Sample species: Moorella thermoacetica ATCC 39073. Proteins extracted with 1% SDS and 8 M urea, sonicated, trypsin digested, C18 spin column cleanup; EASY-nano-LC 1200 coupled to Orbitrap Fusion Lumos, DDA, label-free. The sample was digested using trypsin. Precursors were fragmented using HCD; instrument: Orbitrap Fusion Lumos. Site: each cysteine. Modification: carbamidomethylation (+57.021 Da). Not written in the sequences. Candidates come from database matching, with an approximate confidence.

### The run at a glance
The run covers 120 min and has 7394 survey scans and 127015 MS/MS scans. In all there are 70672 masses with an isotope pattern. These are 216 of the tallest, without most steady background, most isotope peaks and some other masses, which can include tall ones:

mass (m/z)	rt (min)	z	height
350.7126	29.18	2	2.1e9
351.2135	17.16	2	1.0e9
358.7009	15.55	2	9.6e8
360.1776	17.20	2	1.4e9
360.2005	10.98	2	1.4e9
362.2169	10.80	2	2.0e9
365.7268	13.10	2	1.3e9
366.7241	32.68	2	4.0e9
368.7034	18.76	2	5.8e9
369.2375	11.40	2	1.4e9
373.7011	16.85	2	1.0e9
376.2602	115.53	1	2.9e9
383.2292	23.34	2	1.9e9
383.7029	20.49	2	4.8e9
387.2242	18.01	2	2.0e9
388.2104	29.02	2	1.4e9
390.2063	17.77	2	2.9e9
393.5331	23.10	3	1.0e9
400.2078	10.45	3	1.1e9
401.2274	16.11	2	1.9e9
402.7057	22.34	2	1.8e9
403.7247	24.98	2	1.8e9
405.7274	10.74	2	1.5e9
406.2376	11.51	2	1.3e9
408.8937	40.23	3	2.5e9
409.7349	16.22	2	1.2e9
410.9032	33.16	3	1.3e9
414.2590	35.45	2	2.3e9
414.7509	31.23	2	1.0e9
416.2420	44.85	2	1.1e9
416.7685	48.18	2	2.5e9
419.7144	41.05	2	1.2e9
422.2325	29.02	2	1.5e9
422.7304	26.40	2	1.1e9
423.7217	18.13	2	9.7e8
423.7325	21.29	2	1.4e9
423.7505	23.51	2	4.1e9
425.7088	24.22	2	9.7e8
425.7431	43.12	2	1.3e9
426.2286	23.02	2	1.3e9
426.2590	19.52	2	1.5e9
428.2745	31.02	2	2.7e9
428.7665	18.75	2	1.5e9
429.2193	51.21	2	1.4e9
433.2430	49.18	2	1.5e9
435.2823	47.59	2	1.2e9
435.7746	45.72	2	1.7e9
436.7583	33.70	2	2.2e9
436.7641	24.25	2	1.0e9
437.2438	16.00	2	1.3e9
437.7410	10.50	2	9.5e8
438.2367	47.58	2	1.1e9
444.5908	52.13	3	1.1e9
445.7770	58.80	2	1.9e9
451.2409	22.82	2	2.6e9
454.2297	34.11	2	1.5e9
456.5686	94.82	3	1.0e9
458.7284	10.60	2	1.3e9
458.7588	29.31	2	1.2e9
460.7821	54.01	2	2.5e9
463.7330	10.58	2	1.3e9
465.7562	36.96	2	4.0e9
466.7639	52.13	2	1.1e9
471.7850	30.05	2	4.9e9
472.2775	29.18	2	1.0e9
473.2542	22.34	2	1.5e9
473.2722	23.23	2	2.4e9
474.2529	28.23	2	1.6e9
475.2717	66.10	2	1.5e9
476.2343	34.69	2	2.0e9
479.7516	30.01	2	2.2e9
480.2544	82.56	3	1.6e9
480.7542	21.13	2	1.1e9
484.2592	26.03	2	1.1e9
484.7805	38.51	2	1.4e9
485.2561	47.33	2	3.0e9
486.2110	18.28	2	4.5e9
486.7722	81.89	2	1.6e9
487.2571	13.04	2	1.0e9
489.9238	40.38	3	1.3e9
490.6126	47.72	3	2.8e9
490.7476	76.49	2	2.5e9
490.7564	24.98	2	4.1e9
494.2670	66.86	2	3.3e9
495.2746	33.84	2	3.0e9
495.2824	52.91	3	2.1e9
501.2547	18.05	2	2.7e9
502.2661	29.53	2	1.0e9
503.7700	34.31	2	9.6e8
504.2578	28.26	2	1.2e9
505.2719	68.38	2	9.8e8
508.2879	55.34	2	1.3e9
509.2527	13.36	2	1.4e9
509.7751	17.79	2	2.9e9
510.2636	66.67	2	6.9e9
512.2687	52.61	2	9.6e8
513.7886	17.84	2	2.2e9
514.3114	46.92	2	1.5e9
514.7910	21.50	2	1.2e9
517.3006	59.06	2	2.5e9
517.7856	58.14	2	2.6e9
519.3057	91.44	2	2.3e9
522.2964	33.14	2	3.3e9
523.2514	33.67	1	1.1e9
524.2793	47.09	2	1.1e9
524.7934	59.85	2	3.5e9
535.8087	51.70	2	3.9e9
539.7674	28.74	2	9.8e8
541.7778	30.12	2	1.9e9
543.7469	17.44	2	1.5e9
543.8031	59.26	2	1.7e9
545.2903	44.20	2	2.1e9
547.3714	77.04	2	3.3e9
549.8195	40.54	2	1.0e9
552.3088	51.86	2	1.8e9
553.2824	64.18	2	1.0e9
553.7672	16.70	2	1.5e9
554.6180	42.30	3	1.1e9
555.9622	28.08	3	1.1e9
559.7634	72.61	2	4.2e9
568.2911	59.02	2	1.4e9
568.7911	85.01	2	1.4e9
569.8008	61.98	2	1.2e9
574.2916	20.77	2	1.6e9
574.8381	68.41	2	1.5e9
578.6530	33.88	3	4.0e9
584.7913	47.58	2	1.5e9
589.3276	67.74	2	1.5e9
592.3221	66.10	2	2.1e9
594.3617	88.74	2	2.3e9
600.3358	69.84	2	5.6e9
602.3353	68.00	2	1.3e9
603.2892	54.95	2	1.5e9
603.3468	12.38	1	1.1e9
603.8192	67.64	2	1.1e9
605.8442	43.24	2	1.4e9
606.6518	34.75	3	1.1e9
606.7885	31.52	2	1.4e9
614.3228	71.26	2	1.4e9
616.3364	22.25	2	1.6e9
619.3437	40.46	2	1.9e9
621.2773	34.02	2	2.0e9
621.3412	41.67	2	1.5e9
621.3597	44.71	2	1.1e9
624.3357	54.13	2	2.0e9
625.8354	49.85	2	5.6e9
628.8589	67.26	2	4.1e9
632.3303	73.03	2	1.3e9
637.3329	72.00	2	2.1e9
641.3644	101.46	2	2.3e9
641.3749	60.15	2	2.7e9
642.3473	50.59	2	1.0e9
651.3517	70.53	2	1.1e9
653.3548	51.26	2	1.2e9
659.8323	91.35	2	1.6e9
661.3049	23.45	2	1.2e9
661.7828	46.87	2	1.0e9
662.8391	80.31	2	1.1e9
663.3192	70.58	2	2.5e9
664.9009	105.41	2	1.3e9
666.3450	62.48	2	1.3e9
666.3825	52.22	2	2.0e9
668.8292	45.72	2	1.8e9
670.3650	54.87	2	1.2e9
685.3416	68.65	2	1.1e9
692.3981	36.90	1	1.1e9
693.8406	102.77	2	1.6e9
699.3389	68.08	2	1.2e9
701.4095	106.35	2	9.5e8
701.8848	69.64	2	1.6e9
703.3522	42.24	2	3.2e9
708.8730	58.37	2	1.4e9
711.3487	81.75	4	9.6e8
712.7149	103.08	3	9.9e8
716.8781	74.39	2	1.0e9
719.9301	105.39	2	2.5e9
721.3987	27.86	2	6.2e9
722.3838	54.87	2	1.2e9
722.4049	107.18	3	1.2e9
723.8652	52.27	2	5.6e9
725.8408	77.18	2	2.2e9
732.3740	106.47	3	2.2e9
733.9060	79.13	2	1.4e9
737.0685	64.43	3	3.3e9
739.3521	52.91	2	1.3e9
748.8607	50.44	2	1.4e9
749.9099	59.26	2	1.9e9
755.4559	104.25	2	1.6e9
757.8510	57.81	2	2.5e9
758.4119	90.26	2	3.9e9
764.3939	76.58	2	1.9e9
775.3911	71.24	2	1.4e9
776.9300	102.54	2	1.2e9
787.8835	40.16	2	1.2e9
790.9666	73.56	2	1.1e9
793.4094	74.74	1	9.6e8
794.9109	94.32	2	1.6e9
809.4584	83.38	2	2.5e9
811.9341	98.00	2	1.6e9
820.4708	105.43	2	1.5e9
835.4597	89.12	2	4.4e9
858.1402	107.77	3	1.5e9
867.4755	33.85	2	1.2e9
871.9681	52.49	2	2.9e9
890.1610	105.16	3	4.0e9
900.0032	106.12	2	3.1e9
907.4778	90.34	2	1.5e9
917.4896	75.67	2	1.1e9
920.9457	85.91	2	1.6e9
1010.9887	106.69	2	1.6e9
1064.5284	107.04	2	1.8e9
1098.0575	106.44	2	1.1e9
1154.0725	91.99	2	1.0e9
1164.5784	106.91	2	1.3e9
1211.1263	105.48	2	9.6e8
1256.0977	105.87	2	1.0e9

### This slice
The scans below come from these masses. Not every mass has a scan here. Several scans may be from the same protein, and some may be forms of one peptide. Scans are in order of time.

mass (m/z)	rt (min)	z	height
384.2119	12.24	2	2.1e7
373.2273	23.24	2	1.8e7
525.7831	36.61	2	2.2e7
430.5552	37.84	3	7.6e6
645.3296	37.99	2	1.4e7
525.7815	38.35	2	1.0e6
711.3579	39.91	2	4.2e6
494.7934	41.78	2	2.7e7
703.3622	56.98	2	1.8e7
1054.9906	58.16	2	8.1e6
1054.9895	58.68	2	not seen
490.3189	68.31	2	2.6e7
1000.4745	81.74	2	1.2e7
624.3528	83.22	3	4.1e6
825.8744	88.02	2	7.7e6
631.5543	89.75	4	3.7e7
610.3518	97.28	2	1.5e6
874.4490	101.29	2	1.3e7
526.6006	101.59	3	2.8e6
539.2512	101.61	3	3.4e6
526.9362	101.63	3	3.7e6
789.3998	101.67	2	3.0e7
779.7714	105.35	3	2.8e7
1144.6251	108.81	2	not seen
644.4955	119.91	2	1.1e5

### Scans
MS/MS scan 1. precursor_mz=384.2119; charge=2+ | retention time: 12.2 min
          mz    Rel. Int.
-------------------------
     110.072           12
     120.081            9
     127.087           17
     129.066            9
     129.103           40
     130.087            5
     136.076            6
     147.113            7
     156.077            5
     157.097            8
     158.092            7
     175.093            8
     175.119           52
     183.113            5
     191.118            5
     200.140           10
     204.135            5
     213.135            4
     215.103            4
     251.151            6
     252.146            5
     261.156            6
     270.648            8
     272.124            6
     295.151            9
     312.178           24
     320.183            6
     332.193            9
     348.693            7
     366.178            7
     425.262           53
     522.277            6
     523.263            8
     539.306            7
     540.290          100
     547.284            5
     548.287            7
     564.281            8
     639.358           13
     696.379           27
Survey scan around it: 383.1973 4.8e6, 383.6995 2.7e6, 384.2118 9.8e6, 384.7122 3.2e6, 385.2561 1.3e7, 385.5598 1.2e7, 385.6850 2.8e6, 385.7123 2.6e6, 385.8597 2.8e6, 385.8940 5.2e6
Peptide: AGVDLHR
P(correct): 99%
Annotated peaks: 110.072 [immonium H], 129.066 [b2], 129.103 [internal GV-CO], 157.097 [internal GV], 158.092 [y1-NH3], 175.119 [y1], 200.140 [a3], 215.103 [internal VD], 251.151 [internal LH], 270.648 [y4++], 272.124 [internal GVD], 295.151 [y2-NH3], 312.178 [y2], 320.183 [y5++], 348.693 [y6++], 366.178 [internal DLH], 425.262 [y3], 522.277 [y4-H2O], 523.263 [y4-NH3], 540.290 [y4], 639.358 [y5], 696.379 [y6]

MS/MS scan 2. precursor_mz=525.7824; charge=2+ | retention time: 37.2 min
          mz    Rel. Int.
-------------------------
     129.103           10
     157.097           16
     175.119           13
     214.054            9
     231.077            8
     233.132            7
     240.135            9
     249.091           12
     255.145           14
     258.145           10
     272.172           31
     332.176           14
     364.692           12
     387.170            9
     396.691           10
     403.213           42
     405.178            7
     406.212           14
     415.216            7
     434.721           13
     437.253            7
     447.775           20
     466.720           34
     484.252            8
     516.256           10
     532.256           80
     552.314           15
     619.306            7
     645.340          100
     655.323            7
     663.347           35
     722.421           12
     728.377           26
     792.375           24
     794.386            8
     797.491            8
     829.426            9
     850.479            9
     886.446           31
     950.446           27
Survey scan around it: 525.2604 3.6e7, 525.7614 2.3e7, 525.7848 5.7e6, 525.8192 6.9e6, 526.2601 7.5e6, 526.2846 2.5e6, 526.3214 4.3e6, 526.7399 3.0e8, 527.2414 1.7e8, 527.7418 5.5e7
Peptide: EAGAGIYITR
P(correct): 90%
Annotated peaks: 175.119 [y1], 552.314 [y4], 722.421 [y6], 850.479 [y8]
Probable second peptide in the scan: VGTM[Oxidation]IEMPR/2 at m/z 525.26, with 157.097 [b2], 258.145 [b3], 272.172 [y2], 403.213 [y3], 405.178 [b4], 532.256 [y4], 645.340 [y5], 792.375 [y6], 950.446 [y8]

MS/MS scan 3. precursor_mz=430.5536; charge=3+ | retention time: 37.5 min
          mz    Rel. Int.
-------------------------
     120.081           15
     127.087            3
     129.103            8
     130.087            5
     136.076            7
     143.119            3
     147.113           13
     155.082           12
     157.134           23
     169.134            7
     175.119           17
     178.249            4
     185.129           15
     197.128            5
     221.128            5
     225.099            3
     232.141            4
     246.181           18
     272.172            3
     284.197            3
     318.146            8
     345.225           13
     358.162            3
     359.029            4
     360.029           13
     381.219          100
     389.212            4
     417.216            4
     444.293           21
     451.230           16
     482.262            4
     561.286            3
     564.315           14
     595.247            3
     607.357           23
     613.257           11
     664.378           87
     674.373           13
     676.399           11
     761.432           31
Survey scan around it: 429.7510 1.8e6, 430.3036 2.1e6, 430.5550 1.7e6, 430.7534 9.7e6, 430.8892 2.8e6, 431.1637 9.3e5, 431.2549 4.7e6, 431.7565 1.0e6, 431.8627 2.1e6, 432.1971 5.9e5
Peptide: HSTTGEILFER
P(correct): 90%
Annotated peaks: 120.081 [immonium F], 175.119 [y1], 225.099 [b2], 451.230 [y3], 564.315 [y4], 595.247 [b6-H2O], 613.257 [b6]
Probable second peptide in the scan: VPGYVLGR/2 at m/z 430.75, with 197.128 [b2], 232.141 [y2], 345.225 [y3], 417.216 [b4], 444.293 [y4], 607.357 [y5], 664.378 [y6], 761.432 [y7]

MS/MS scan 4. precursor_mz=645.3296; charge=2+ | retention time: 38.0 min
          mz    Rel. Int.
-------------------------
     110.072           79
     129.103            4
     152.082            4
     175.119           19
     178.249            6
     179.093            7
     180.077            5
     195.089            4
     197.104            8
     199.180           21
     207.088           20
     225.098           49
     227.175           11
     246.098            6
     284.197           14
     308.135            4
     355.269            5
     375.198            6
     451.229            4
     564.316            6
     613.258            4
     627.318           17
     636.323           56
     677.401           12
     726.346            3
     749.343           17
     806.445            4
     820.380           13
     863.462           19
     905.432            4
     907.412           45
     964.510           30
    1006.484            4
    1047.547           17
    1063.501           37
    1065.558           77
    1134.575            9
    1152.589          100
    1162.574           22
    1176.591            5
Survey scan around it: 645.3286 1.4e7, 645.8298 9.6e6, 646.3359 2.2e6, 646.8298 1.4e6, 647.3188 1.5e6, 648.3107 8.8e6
The same neutral mass as scan 3, at another charge and at about the same time. Shared peaks include scan 3's b2, b6, y1, y3 and y4.
Peptide: HSTTGEILFER
P(correct): 99%
Annotated peaks: 110.072 [immonium H], 175.119 [y1], 197.104 [a2], 207.088 [b2-H2O], 225.098 [b2], 308.135 [b3-H2O], 451.229 [y3], 564.316 [y4], 613.258 [b6], 636.323 [precursor-H2O++], 677.401 [y5], 726.346 [b7], 806.445 [y6], 863.462 [y7], 964.510 [y8], 1047.547 [y9-H2O], 1065.558 [y9], 1134.575 [y10-H2O], 1152.589 [y10]
Probable second peptide in the scan: ILGVSAGTTDEAR/2 at m/z 645.34, with 227.175 [b2], 284.197 [b3], 375.198 [y3], 749.343 [y7], 820.380 [y8], 907.412 [y9], 1006.484 [y10], 1063.501 [y11], 1176.591 [y12]

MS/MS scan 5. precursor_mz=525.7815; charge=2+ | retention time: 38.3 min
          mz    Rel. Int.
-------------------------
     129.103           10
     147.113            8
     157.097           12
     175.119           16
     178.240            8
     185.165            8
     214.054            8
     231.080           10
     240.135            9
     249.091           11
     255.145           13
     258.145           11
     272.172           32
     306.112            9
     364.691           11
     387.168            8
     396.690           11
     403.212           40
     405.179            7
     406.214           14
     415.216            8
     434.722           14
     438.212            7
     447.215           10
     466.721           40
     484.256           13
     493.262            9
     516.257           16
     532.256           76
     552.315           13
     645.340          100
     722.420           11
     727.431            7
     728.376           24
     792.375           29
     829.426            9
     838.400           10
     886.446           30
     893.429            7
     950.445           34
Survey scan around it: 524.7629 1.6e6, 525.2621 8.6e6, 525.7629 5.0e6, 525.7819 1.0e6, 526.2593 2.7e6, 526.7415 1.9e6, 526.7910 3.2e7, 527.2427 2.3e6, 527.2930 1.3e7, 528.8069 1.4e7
The same precursor as scan 2. The peaks in common include that scan's y1, y4 and y6.
Peptide: EAGAGIYITR
P(correct): 90%
Annotated peaks: 175.119 [y1], 552.315 [y4], 722.420 [y6]
Probable second peptide in the scan: VGTM[Oxidation]IEMPR/2 at m/z 525.26, with 157.097 [b2], 258.145 [b3], 272.172 [y2], 403.212 [y3], 405.179 [b4], 532.256 [y4], 645.340 [y5], 792.375 [y6], 950.445 [y8]

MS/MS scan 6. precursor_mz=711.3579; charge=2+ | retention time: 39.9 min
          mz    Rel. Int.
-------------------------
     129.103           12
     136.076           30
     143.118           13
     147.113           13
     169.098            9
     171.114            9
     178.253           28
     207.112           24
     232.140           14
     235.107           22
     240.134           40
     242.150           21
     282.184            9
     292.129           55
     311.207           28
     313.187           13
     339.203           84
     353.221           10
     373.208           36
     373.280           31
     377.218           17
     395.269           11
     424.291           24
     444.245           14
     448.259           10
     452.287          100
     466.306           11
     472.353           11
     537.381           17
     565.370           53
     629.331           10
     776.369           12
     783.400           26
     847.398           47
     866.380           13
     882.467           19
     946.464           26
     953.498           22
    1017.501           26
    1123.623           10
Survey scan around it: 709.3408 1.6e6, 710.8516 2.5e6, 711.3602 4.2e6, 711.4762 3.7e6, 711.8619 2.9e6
Peptide: YAGLAVAM[Oxidation]ANAPEK
P(correct): 99%
Annotated peaks: 129.103 [y1-H2O], 136.076 [immonium Y], 147.113 [y1], 207.112 [a2], 235.107 [b2], 242.150 [internal AGL], 292.129 [b3], 313.187 [internal AGLA], 373.208 [y3], 444.245 [y4], 629.331 [y6], 776.369 [y7], 783.400 [y8-CH4SO], 847.398 [y8], 882.467 [y9-CH4SO], 946.464 [y9], 1017.501 [y10]

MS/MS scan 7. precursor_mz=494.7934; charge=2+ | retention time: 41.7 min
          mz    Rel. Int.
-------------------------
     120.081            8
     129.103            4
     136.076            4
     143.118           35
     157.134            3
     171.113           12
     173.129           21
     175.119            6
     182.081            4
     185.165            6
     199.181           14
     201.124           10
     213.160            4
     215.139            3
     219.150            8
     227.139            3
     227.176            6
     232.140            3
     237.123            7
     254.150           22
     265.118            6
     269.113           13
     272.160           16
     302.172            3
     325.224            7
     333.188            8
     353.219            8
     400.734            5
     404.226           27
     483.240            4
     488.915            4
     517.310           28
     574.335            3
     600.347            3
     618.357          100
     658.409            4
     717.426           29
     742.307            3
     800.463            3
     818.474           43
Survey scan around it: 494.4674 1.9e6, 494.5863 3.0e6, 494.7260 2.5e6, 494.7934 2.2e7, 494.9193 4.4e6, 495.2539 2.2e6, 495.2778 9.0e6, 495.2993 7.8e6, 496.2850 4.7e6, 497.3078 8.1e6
Peptide: GITVTLATGR
P(correct): 99%
Annotated peaks: 143.118 [a2], 171.113 [b2], 173.129 [internal TV-CO], 175.119 [y1], 201.124 [internal TV], 215.139 [internal IT], 232.140 [y2], 254.150 [b3-H2O], 272.160 [b3], 302.172 [internal TVT], 333.188 [y3], 353.219 [b4-H2O], 400.734 [y8-H2O++], 404.226 [y4], 517.310 [y5], 600.347 [y6-H2O], 618.357 [y6], 717.426 [y7], 800.463 [y8-H2O], 818.474 [y8]

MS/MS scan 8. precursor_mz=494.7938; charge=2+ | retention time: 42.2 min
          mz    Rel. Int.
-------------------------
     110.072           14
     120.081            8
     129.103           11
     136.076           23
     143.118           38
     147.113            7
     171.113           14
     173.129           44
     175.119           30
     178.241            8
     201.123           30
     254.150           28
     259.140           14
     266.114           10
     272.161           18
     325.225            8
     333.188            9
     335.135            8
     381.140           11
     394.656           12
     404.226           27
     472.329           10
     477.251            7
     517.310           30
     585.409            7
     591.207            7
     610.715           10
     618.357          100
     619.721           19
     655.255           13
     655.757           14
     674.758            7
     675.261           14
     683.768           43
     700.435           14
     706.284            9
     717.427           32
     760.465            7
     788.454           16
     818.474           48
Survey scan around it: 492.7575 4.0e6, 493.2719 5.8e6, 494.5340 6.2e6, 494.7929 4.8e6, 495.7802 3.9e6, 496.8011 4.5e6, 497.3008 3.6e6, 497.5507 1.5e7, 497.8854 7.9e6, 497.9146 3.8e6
The same precursor as scan 7. Recurring here: scan 7's b3, y1, y3, y4, y5, y6, y7 and y8.
Peptide: GITVTLATGR
P(correct): 99%
Annotated peaks: 143.118 [a2], 171.113 [b2], 173.129 [internal TV-CO], 175.119 [y1], 201.123 [internal TV], 254.150 [b3-H2O], 272.161 [b3], 333.188 [y3], 404.226 [y4], 517.310 [y5], 618.357 [y6], 717.427 [y7], 818.474 [y8]

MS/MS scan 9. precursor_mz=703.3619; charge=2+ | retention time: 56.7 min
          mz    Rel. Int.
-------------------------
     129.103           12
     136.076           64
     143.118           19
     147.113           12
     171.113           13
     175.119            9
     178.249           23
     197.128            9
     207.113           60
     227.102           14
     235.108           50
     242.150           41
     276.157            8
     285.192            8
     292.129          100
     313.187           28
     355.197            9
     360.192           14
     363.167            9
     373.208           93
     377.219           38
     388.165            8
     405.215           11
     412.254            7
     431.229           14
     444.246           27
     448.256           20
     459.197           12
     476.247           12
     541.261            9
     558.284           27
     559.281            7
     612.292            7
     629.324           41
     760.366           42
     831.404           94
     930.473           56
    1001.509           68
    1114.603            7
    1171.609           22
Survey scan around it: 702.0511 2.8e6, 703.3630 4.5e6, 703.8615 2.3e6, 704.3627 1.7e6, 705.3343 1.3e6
Relative to scan 6, the neutral mass is about 15.99 Da lighter. The peaks in common include that scan's b2, b3, y1, y3, y4 and y6. Moved by the same mass: scan 6's y7 to 760.366, y8 to 831.404, y9 to 930.473, y10 to 1001.509.
Peptide: YAGLAVAMANAPEK
P(correct): 99%
Annotated peaks: 129.103 [y1-H2O], 136.076 [immonium Y], 143.118 [internal GL-CO], 147.113 [y1], 171.113 [internal GL], 207.113 [a2], 227.102 [internal PE], 235.108 [b2], 242.150 [internal AGL], 276.157 [y2], 292.129 [b3], 313.187 [internal AGLA], 355.197 [y3-H2O], 373.208 [y3], 377.219 [a4], 388.165 [internal AMAN], 405.215 [b4], 444.246 [y4], 448.256 [a5], 476.247 [b5], 541.261 [y5-NH3], 558.284 [y5], 629.324 [y6], 760.366 [y7], 831.404 [y8], 930.473 [y9], 1001.509 [y10], 1114.603 [y11], 1171.609 [y12]

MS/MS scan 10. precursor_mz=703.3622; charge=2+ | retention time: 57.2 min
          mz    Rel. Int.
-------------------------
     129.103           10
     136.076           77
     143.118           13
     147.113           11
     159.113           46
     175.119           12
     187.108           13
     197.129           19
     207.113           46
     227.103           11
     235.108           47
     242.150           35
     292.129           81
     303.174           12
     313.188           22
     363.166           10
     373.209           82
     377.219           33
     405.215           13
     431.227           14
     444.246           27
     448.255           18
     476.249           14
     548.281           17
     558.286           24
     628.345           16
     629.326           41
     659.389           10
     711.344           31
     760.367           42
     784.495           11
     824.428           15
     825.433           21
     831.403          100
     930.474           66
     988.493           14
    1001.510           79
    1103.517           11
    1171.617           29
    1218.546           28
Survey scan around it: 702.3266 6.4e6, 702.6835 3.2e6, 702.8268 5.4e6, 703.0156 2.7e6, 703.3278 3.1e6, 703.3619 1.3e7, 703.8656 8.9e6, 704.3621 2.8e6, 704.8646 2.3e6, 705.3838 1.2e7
Same precursor as scan 9 and at about the same time. The peaks in common include that scan's y4, y5, y6, y7, y8, y9, y10 and y12.
Peptide: YAGLAVAMANAPEK
P(correct): 99%
Annotated peaks: 129.103 [y1-H2O], 136.076 [immonium Y], 147.113 [y1], 207.113 [a2], 227.103 [internal PE], 235.108 [b2], 242.150 [internal AGL], 292.129 [b3], 313.188 [internal AGLA], 373.209 [y3], 377.219 [a4], 405.215 [b4], 444.246 [y4], 448.255 [a5], 476.249 [b5], 558.286 [y5], 628.345 [b7-H2O], 629.326 [y6], 760.367 [y7], 831.403 [y8], 930.474 [y9], 1001.510 [y10], 1171.617 [y12]

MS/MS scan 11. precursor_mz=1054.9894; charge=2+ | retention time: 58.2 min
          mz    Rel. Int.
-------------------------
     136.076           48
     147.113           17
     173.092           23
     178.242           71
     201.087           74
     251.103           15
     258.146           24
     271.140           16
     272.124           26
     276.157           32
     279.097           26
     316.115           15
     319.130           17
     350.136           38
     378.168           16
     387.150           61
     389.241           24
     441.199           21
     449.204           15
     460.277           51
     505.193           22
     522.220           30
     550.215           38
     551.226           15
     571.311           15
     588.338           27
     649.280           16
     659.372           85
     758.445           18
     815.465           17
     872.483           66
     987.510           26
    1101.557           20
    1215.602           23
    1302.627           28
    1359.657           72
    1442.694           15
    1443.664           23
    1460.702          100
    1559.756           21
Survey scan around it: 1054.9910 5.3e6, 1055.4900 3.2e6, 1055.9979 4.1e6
Peptide: AEADYVTGSNNDGGVAQALEK
P(correct): 99%
Annotated peaks: 136.076 [immonium Y], 147.113 [y1], 173.092 [a2], 201.087 [b2], 251.103 [internal DY-CO], 258.146 [y2-H2O], 271.140 [internal AQA], 272.124 [b3], 276.157 [y2], 279.097 [internal DY], 316.115 [internal EAD], 350.136 [internal ADY], 378.168 [internal DYV], 387.150 [b4], 389.241 [y3], 449.204 [internal ADYV], 460.277 [y4], 522.220 [a5], 550.215 [b5], 571.311 [y5-NH3], 588.338 [y5], 649.280 [b6], 659.372 [y6], 758.445 [y7], 815.465 [y8], 872.483 [y9], 987.510 [y10], 1101.557 [y11], 1215.602 [y12], 1302.627 [y13], 1359.657 [y14], 1442.694 [y15-H2O], 1443.664 [y15-NH3], 1460.702 [y15], 1559.756 [y16]

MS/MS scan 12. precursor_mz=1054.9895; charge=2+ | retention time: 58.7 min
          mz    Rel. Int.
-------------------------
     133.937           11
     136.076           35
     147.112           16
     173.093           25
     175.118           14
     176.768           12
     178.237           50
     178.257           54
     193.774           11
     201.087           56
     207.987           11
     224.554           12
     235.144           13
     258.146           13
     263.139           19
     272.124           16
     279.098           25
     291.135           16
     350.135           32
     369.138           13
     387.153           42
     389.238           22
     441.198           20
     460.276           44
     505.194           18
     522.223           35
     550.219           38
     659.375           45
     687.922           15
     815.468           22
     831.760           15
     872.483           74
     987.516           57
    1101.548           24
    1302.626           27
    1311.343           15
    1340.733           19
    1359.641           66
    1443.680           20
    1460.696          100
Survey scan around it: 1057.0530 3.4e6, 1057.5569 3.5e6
Same precursor as scan 11 and at about the same time. The peaks in common include that scan's y6, y8, y9, y10, y11, y13, y14 and y15.
Peptide: AEADYVTGSNNDGGVAQALEK
P(correct): 99%
Annotated peaks: 136.076 [immonium Y], 147.112 [y1], 173.093 [a2], 201.087 [b2], 235.144 [internal YV-CO], 258.146 [y2-H2O], 263.139 [internal YV], 272.124 [b3], 279.098 [internal DY], 350.135 [internal ADY], 369.138 [b4-H2O], 387.153 [b4], 389.238 [y3], 460.276 [y4], 522.223 [a5], 550.219 [b5], 659.375 [y6], 815.468 [y8], 872.483 [y9], 987.516 [y10], 1101.548 [y11], 1302.626 [y13], 1359.641 [y14], 1443.680 [y15-NH3], 1460.696 [y15]

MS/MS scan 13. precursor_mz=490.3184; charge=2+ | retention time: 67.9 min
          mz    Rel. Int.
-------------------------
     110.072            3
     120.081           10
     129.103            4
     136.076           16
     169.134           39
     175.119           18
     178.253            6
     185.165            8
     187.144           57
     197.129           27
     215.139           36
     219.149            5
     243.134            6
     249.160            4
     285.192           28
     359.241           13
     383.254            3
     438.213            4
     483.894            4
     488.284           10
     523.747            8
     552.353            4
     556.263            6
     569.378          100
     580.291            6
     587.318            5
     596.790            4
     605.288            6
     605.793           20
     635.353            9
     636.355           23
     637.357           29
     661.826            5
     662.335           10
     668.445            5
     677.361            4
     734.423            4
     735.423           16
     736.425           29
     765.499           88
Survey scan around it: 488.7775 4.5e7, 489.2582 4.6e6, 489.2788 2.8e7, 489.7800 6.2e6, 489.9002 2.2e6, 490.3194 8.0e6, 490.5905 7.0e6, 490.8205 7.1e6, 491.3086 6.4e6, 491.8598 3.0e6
Peptide: TLPVPLALR
P(correct): 99%
Annotated peaks: 175.119 [y1], 187.144 [a2], 197.129 [b2-H2O], 215.139 [b2], 285.192 [y5++], 359.241 [y3], 383.254 [y7++], 552.353 [y5-NH3], 569.378 [y5], 668.445 [y6], 765.499 [y7]

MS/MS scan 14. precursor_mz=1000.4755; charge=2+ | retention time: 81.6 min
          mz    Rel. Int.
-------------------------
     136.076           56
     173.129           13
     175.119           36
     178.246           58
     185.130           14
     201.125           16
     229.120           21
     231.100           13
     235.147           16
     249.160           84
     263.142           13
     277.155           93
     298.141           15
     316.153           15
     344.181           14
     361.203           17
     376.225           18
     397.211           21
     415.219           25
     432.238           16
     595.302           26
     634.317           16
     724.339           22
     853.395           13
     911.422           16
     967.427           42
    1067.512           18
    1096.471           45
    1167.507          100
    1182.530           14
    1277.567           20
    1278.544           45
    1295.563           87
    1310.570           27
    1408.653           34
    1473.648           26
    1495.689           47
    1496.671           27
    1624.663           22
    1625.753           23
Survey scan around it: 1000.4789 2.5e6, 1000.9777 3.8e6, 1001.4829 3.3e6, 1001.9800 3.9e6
Peptide: LYVESIQAENEEYAWR
P(correct): 99%
Annotated peaks: 136.076 [immonium Y], 173.129 [internal SI-CO], 175.119 [y1], 201.125 [internal SI], 229.120 [internal VE], 235.147 [internal YV-CO], 249.160 [a2], 263.142 [internal YV], 277.155 [b2], 298.141 [internal VES-H2O], 316.153 [internal VES], 361.203 [y2], 376.225 [b3], 432.238 [y3], 595.302 [y4], 724.339 [y5], 853.395 [y6], 967.427 [y7], 1096.471 [y8], 1167.507 [y9], 1277.567 [y10-H2O], 1278.544 [y10-NH3], 1295.563 [y10], 1408.653 [y11], 1495.689 [y12]

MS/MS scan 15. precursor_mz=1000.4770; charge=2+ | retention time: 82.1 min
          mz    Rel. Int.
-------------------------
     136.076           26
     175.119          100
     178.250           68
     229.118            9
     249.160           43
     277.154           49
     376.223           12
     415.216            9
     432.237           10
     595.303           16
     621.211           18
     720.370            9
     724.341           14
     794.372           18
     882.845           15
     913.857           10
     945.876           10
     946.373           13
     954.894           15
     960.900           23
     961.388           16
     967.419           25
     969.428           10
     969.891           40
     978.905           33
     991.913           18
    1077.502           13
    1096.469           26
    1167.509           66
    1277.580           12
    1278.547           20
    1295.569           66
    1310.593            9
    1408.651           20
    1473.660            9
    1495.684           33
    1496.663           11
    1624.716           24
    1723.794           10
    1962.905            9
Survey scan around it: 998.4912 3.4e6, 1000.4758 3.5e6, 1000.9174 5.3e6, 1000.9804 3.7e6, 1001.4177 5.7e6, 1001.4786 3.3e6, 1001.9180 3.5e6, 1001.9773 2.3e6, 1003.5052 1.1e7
The same precursor as scan 14. Recurring here: that scan's y4, y5, y7, y8, y9, y10, y11 and y12.
Peptide: LYVESIQAENEEYAWR
P(correct): 99%
Annotated peaks: 136.076 [immonium Y], 175.119 [y1], 229.118 [internal VE], 249.160 [a2], 277.154 [b2], 376.223 [b3], 432.237 [y3], 595.303 [y4], 724.341 [y5], 967.419 [y7], 1096.469 [y8], 1167.509 [y9], 1278.547 [y10-NH3], 1295.569 [y10], 1408.651 [y11], 1495.684 [y12], 1624.716 [y13], 1723.794 [y14]

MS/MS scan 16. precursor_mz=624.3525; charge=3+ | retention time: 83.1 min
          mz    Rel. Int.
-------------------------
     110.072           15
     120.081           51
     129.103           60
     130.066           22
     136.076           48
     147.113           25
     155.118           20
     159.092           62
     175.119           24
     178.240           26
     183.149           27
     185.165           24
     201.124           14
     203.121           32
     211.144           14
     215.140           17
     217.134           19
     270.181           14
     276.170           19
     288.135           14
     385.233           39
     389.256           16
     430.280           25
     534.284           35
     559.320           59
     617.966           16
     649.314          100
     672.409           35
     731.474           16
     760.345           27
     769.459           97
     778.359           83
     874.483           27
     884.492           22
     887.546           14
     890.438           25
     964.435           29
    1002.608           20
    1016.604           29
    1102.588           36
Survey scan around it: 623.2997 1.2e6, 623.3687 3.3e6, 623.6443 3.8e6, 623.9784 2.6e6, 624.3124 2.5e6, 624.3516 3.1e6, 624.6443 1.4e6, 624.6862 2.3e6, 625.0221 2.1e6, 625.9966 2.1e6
Peptide: IVALHDGPALDPLEAAIR
P(correct): 90%
Annotated peaks: 110.072 [immonium H], 175.119 [y1], 185.165 [a2], 385.233 [y7++], 430.280 [y4], 559.320 [y5], 672.409 [y6], 769.459 [y7], 874.483 [b9], 884.492 [y8], 1102.588 [b11]
Probable second peptide in the scan: FKLPNGFTWEDGSGSVK/3 at m/z 623.64, with 147.113 [y1], 276.170 [b2], 389.256 [b3], 649.314 [y7], 778.359 [y8], 964.435 [y9]

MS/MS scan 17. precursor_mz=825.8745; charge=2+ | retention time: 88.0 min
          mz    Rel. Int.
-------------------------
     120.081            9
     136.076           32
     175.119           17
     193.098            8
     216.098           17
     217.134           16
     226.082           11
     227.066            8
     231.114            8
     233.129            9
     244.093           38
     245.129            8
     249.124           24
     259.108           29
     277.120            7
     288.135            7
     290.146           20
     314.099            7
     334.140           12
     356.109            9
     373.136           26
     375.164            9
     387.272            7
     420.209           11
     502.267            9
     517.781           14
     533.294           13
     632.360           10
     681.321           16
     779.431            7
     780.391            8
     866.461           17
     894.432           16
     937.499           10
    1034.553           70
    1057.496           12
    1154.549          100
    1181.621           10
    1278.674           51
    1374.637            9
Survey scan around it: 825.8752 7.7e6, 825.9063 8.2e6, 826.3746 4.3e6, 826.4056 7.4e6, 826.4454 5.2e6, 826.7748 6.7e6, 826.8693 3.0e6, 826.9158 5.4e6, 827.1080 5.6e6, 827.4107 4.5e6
Peptide: EFGYPYNVYLDDR
P(correct): 99%
Annotated peaks: 120.081 [immonium F], 136.076 [immonium Y], 175.119 [y1], 249.124 [a2], 259.108 [b2-H2O], 277.120 [b2], 290.146 [y2], 334.140 [b3], 375.164 [internal PYN], 681.321 [y5], 780.391 [y6], 894.432 [y7], 1057.496 [y8], 1154.549 [y9], 1374.637 [y11]
Probable second peptide in the scan: NEEPFPASFVLSGEK/2 at m/z 825.91, with 244.093 [b2], 373.136 [b3], 420.209 [y4], 533.294 [y5], 632.360 [y6], 779.431 [y7], 866.461 [y8], 937.499 [y9], 1034.553 [y10], 1181.621 [y11], 1278.674 [y12]

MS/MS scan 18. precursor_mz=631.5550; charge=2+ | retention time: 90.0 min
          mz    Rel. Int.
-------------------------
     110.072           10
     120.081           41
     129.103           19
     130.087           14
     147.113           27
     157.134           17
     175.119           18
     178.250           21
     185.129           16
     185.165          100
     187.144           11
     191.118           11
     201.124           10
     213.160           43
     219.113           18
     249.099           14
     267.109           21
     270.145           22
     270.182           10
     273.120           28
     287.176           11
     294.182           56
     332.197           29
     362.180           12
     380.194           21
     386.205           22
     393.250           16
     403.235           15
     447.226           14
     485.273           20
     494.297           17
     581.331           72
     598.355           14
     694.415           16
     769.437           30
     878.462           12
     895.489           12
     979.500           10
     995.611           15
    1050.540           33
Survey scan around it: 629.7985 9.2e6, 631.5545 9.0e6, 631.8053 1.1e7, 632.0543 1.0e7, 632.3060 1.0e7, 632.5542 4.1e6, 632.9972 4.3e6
Peptide: unidentified

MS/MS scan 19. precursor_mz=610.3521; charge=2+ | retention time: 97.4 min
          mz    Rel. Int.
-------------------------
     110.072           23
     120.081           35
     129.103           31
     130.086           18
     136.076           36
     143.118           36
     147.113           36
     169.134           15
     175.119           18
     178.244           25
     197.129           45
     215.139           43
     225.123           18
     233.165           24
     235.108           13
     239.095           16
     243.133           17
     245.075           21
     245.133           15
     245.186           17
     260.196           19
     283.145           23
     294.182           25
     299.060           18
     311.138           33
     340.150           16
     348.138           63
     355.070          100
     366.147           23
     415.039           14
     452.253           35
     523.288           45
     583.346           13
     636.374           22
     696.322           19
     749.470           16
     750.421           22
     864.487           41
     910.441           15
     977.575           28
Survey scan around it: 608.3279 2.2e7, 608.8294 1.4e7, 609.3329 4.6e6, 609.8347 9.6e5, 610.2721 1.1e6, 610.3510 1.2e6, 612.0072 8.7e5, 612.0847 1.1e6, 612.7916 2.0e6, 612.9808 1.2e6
Peptide: EIIDYVNLLK
P(correct): 99%
Annotated peaks: 129.103 [y1-H2O], 130.086 [y1-NH3], 136.076 [immonium Y], 147.113 [y1], 215.139 [a2], 225.123 [b2-H2O], 243.133 [b2], 260.196 [y2], 749.470 [y6], 864.487 [y7], 977.575 [y8]

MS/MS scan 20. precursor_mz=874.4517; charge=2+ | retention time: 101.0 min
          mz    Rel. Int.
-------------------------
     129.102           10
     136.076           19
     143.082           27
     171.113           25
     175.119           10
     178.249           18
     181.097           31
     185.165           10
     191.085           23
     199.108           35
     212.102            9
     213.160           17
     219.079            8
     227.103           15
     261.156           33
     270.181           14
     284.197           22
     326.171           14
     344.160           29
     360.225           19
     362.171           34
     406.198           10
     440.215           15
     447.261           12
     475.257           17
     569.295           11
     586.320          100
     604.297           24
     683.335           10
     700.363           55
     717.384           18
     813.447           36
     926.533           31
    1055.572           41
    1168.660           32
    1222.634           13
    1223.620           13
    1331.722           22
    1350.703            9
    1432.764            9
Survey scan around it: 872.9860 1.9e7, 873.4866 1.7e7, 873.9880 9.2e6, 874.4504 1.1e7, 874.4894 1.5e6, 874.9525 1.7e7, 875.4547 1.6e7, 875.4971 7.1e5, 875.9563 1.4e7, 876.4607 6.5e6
Peptide: SMPTYLELLNPEVNK
P(correct): 99%
Annotated peaks: 129.102 [y1-H2O], 136.076 [immonium Y], 171.113 [internal PT-CO], 181.097 [internal PT-H2O], 191.085 [a2], 199.108 [internal PT], 212.102 [internal NP], 219.079 [b2], 227.103 [internal PE], 261.156 [y2], 326.171 [internal PEV], 344.160 [internal PTY-H2O], 360.225 [y3], 362.171 [internal PTY], 406.198 [internal YLE], 440.215 [internal NPEV], 475.257 [internal PTYL], 569.295 [y5-NH3], 586.320 [y5], 604.297 [internal PTYLE], 683.335 [y6-NH3], 700.363 [y6], 717.384 [internal PTYLEL], 813.447 [y7], 926.533 [y8], 1055.572 [y9], 1168.660 [y10], 1331.722 [y11], 1432.764 [y12]

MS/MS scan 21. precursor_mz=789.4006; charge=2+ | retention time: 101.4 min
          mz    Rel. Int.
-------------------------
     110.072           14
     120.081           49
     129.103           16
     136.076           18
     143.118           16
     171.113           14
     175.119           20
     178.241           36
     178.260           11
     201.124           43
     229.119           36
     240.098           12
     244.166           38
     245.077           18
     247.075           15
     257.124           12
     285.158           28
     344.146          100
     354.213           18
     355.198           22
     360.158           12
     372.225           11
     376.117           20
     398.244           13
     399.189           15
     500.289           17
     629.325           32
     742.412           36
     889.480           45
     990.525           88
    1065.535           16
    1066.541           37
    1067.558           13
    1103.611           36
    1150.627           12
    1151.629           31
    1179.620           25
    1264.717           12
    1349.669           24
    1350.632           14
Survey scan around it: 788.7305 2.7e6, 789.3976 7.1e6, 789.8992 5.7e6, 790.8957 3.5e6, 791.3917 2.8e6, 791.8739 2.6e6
Peptide: VEDMLTFLEQQPK
P(correct): 99%
Annotated peaks: 120.081 [immonium F], 129.103 [y1-H2O], 201.124 [a2], 229.119 [b2], 244.166 [y2], 245.077 [internal ED], 247.075 [internal DM], 257.124 [internal QQ], 344.146 [b3], 354.213 [y3-H2O], 355.198 [y3-NH3], 360.158 [internal DML], 372.225 [y3], 376.117 [internal EDM], 500.289 [y4], 629.325 [y5], 742.412 [y6], 889.480 [y7], 990.525 [y8], 1103.611 [y9], 1349.669 [y11]

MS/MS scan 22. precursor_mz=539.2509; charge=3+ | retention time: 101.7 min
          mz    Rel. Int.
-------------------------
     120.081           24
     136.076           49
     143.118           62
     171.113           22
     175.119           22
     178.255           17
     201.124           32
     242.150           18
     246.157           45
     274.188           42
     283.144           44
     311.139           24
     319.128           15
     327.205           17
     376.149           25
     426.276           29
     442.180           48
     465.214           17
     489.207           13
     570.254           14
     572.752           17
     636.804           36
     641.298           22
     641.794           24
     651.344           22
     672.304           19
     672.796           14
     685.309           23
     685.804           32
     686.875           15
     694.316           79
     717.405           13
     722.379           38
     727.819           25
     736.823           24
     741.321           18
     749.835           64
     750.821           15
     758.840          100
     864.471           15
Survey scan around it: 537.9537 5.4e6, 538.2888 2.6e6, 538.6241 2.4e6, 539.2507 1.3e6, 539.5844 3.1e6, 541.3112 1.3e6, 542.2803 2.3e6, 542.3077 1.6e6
Peptide: no confident match

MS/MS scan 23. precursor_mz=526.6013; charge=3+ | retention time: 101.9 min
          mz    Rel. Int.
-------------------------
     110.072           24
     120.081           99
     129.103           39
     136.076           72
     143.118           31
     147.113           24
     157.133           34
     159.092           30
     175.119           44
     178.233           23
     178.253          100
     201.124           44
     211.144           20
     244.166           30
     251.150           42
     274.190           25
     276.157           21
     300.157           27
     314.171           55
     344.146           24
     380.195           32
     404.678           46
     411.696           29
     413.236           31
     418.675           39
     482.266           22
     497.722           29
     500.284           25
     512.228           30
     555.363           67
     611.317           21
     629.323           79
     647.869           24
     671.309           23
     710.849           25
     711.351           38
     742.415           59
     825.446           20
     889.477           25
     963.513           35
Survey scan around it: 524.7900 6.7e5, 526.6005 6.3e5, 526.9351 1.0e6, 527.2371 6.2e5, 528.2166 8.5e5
Same neutral mass as scan 21, in a different charge state. The peaks in common include scan 21's b3, y2, y4, y5, y6 and y7.
Peptide: VEDMLTFLEQQPK
P(correct): 99%
Annotated peaks: 120.081 [immonium F], 129.103 [y1-H2O], 147.113 [y1], 201.124 [a2], 244.166 [y2], 344.146 [b3], 500.284 [y4], 611.317 [y5-H2O], 629.323 [y5], 671.309 [b6-H2O], 742.415 [y6], 889.477 [y7]

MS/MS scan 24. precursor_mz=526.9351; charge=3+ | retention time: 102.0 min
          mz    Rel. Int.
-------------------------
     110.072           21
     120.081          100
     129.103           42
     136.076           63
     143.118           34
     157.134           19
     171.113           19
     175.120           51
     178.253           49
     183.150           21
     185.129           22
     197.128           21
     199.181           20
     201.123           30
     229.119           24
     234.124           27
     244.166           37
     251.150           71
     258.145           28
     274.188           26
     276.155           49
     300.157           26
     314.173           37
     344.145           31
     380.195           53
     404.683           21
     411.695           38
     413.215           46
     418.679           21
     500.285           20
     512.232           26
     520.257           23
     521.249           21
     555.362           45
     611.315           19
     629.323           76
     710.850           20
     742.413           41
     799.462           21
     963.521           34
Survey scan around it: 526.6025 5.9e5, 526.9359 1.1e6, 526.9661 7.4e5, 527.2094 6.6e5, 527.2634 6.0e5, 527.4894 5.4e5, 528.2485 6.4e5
Peptide: VEDMLTFLEQQPK picked at isotope +1
P(correct): 99%
Annotated peaks: 120.081 [immonium F], 129.103 [y1-H2O], 201.123 [a2], 229.119 [b2], 244.166 [y2], 344.145 [b3], 500.285 [y4], 611.315 [y5-H2O], 629.323 [y5], 742.413 [y6]

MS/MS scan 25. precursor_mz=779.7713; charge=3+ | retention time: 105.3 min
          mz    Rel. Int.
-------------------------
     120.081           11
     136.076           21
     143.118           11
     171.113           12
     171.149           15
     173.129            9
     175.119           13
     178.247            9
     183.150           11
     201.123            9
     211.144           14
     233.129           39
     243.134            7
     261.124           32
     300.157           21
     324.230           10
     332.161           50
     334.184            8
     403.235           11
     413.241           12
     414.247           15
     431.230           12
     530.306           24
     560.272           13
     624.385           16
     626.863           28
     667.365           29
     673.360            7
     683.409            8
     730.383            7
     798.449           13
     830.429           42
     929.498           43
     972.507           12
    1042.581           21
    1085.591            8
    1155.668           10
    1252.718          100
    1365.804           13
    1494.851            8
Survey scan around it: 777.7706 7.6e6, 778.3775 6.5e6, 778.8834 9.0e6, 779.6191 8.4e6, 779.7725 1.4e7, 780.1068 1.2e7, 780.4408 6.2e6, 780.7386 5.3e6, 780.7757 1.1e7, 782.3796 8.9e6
Peptide: PYAVELGLELPLIVYHGAQVR
P(correct): 99%
Annotated peaks: 136.076 [immonium Y], 143.118 [internal AV-CO], 171.113 [internal AV], 175.119 [y1], 183.150 [internal LP-CO], 211.144 [internal LP], 233.129 [a2], 243.134 [internal EL], 261.124 [b2], 300.157 [internal AVE], 324.230 [internal LPL], 332.161 [b3], 334.184 [y6++], 403.235 [a4], 413.241 [internal AVEL], 431.230 [b4], 530.306 [y5], 560.272 [b5], 626.863 [y11++], 667.365 [y6], 673.360 [b6], 683.409 [y12++], 730.383 [b7], 830.429 [y7], 929.498 [y8], 972.507 [b9], 1042.581 [y9], 1085.591 [b10], 1155.668 [y10], 1252.718 [y11], 1365.804 [y12], 1494.851 [y13]

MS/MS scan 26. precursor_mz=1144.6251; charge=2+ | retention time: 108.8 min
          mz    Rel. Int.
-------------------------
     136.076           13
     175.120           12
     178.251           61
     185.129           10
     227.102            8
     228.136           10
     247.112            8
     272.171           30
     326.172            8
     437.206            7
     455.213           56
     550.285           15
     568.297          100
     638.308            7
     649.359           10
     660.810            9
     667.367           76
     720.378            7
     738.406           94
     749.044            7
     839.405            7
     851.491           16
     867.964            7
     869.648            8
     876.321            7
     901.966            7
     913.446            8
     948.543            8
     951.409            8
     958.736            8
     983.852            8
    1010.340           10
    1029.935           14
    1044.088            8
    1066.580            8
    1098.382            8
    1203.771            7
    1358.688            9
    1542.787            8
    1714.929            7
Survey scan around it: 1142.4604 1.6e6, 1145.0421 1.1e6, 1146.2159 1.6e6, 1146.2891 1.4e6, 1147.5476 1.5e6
Peptide: not identified

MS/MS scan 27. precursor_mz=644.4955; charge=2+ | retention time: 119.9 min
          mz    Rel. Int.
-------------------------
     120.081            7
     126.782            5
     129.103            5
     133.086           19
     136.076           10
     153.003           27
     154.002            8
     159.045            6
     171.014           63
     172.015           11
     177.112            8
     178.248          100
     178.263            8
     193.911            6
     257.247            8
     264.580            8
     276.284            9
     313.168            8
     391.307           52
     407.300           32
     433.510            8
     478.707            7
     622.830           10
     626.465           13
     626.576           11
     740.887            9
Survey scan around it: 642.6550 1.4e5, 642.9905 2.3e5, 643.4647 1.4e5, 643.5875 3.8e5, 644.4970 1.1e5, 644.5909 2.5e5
Peptide: no peptide assigned

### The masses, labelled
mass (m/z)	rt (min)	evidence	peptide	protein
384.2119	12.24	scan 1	AGVDLHR	HAD-superfamily hydrolase subfamily IIB (Q2RLU7)
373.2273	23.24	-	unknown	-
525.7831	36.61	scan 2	EAGAGIYITR	HAD-superfamily hydrolase subfamily IIB (Q2RLU7)
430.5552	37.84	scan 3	HSTTGEILFER	HAD-superfamily hydrolase subfamily IIB (Q2RLU7)
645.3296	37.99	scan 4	HSTTGEILFER	HAD-superfamily hydrolase subfamily IIB (Q2RLU7)
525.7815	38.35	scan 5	EAGAGIYITR	HAD-superfamily hydrolase subfamily IIB (Q2RLU7)
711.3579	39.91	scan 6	YAGLAVAM[Oxidation]ANAPEK	HAD-superfamily hydrolase subfamily IIB (Q2RLU7)
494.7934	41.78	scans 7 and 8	GITVTLATGR	HAD-superfamily hydrolase subfamily IIB (Q2RLU7)
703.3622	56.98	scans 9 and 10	YAGLAVAMANAPEK	HAD-superfamily hydrolase subfamily IIB (Q2RLU7)
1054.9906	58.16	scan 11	AEADYVTGSNNDGGVAQALEK	HAD-superfamily hydrolase subfamily IIB (Q2RLU7)
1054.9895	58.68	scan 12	AEADYVTGSNNDGGVAQALEK	HAD-superfamily hydrolase subfamily IIB (Q2RLU7)
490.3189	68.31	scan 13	TLPVPLALR	HAD-superfamily hydrolase subfamily IIB (Q2RLU7)
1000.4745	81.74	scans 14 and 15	LYVESIQAENEEYAWR	HAD-superfamily hydrolase subfamily IIB (Q2RLU7)
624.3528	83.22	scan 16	IVALHDGPALDPLEAAIR	HAD-superfamily hydrolase subfamily IIB (Q2RLU7)
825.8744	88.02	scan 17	EFGYPYNVYLDDR	HAD-superfamily hydrolase subfamily IIB (Q2RLU7)
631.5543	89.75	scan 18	unknown	-
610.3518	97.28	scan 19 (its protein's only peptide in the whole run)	EIIDYVNLLK	Arginine decarboxylase (Q2RG87) (rests on one peptide)
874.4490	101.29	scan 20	SMPTYLELLNPEVNK	HAD-superfamily hydrolase subfamily IIB (Q2RLU7)
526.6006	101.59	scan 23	VEDMLTFLEQQPK	HAD-superfamily hydrolase subfamily IIB (Q2RLU7)
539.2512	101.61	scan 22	unknown	-
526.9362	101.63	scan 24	VEDMLTFLEQQPK picked at isotope +1	HAD-superfamily hydrolase subfamily IIB (Q2RLU7)
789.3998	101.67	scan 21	VEDMLTFLEQQPK	HAD-superfamily hydrolase subfamily IIB (Q2RLU7)
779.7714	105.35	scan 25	PYAVELGLELPLIVYHGAQVR	HAD-superfamily hydrolase subfamily IIB (Q2RLU7)
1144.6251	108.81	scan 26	unknown	-
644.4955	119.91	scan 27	unknown	-

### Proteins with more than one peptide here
- Scans 1, 2, 3, 4, 5, 6, 7, 8, 9, 10, 11, 12, 13, 14, 15, 16, 17, 20, 21, 23, 24 and 25: 13 peptides of HAD-superfamily hydrolase subfamily IIB (Moth_0257, Q2RLU7). These scans cover residues 37-46, 53-93, 100-148, 153-170, 172-196, 229-242 and 245-265 of its 272 residues.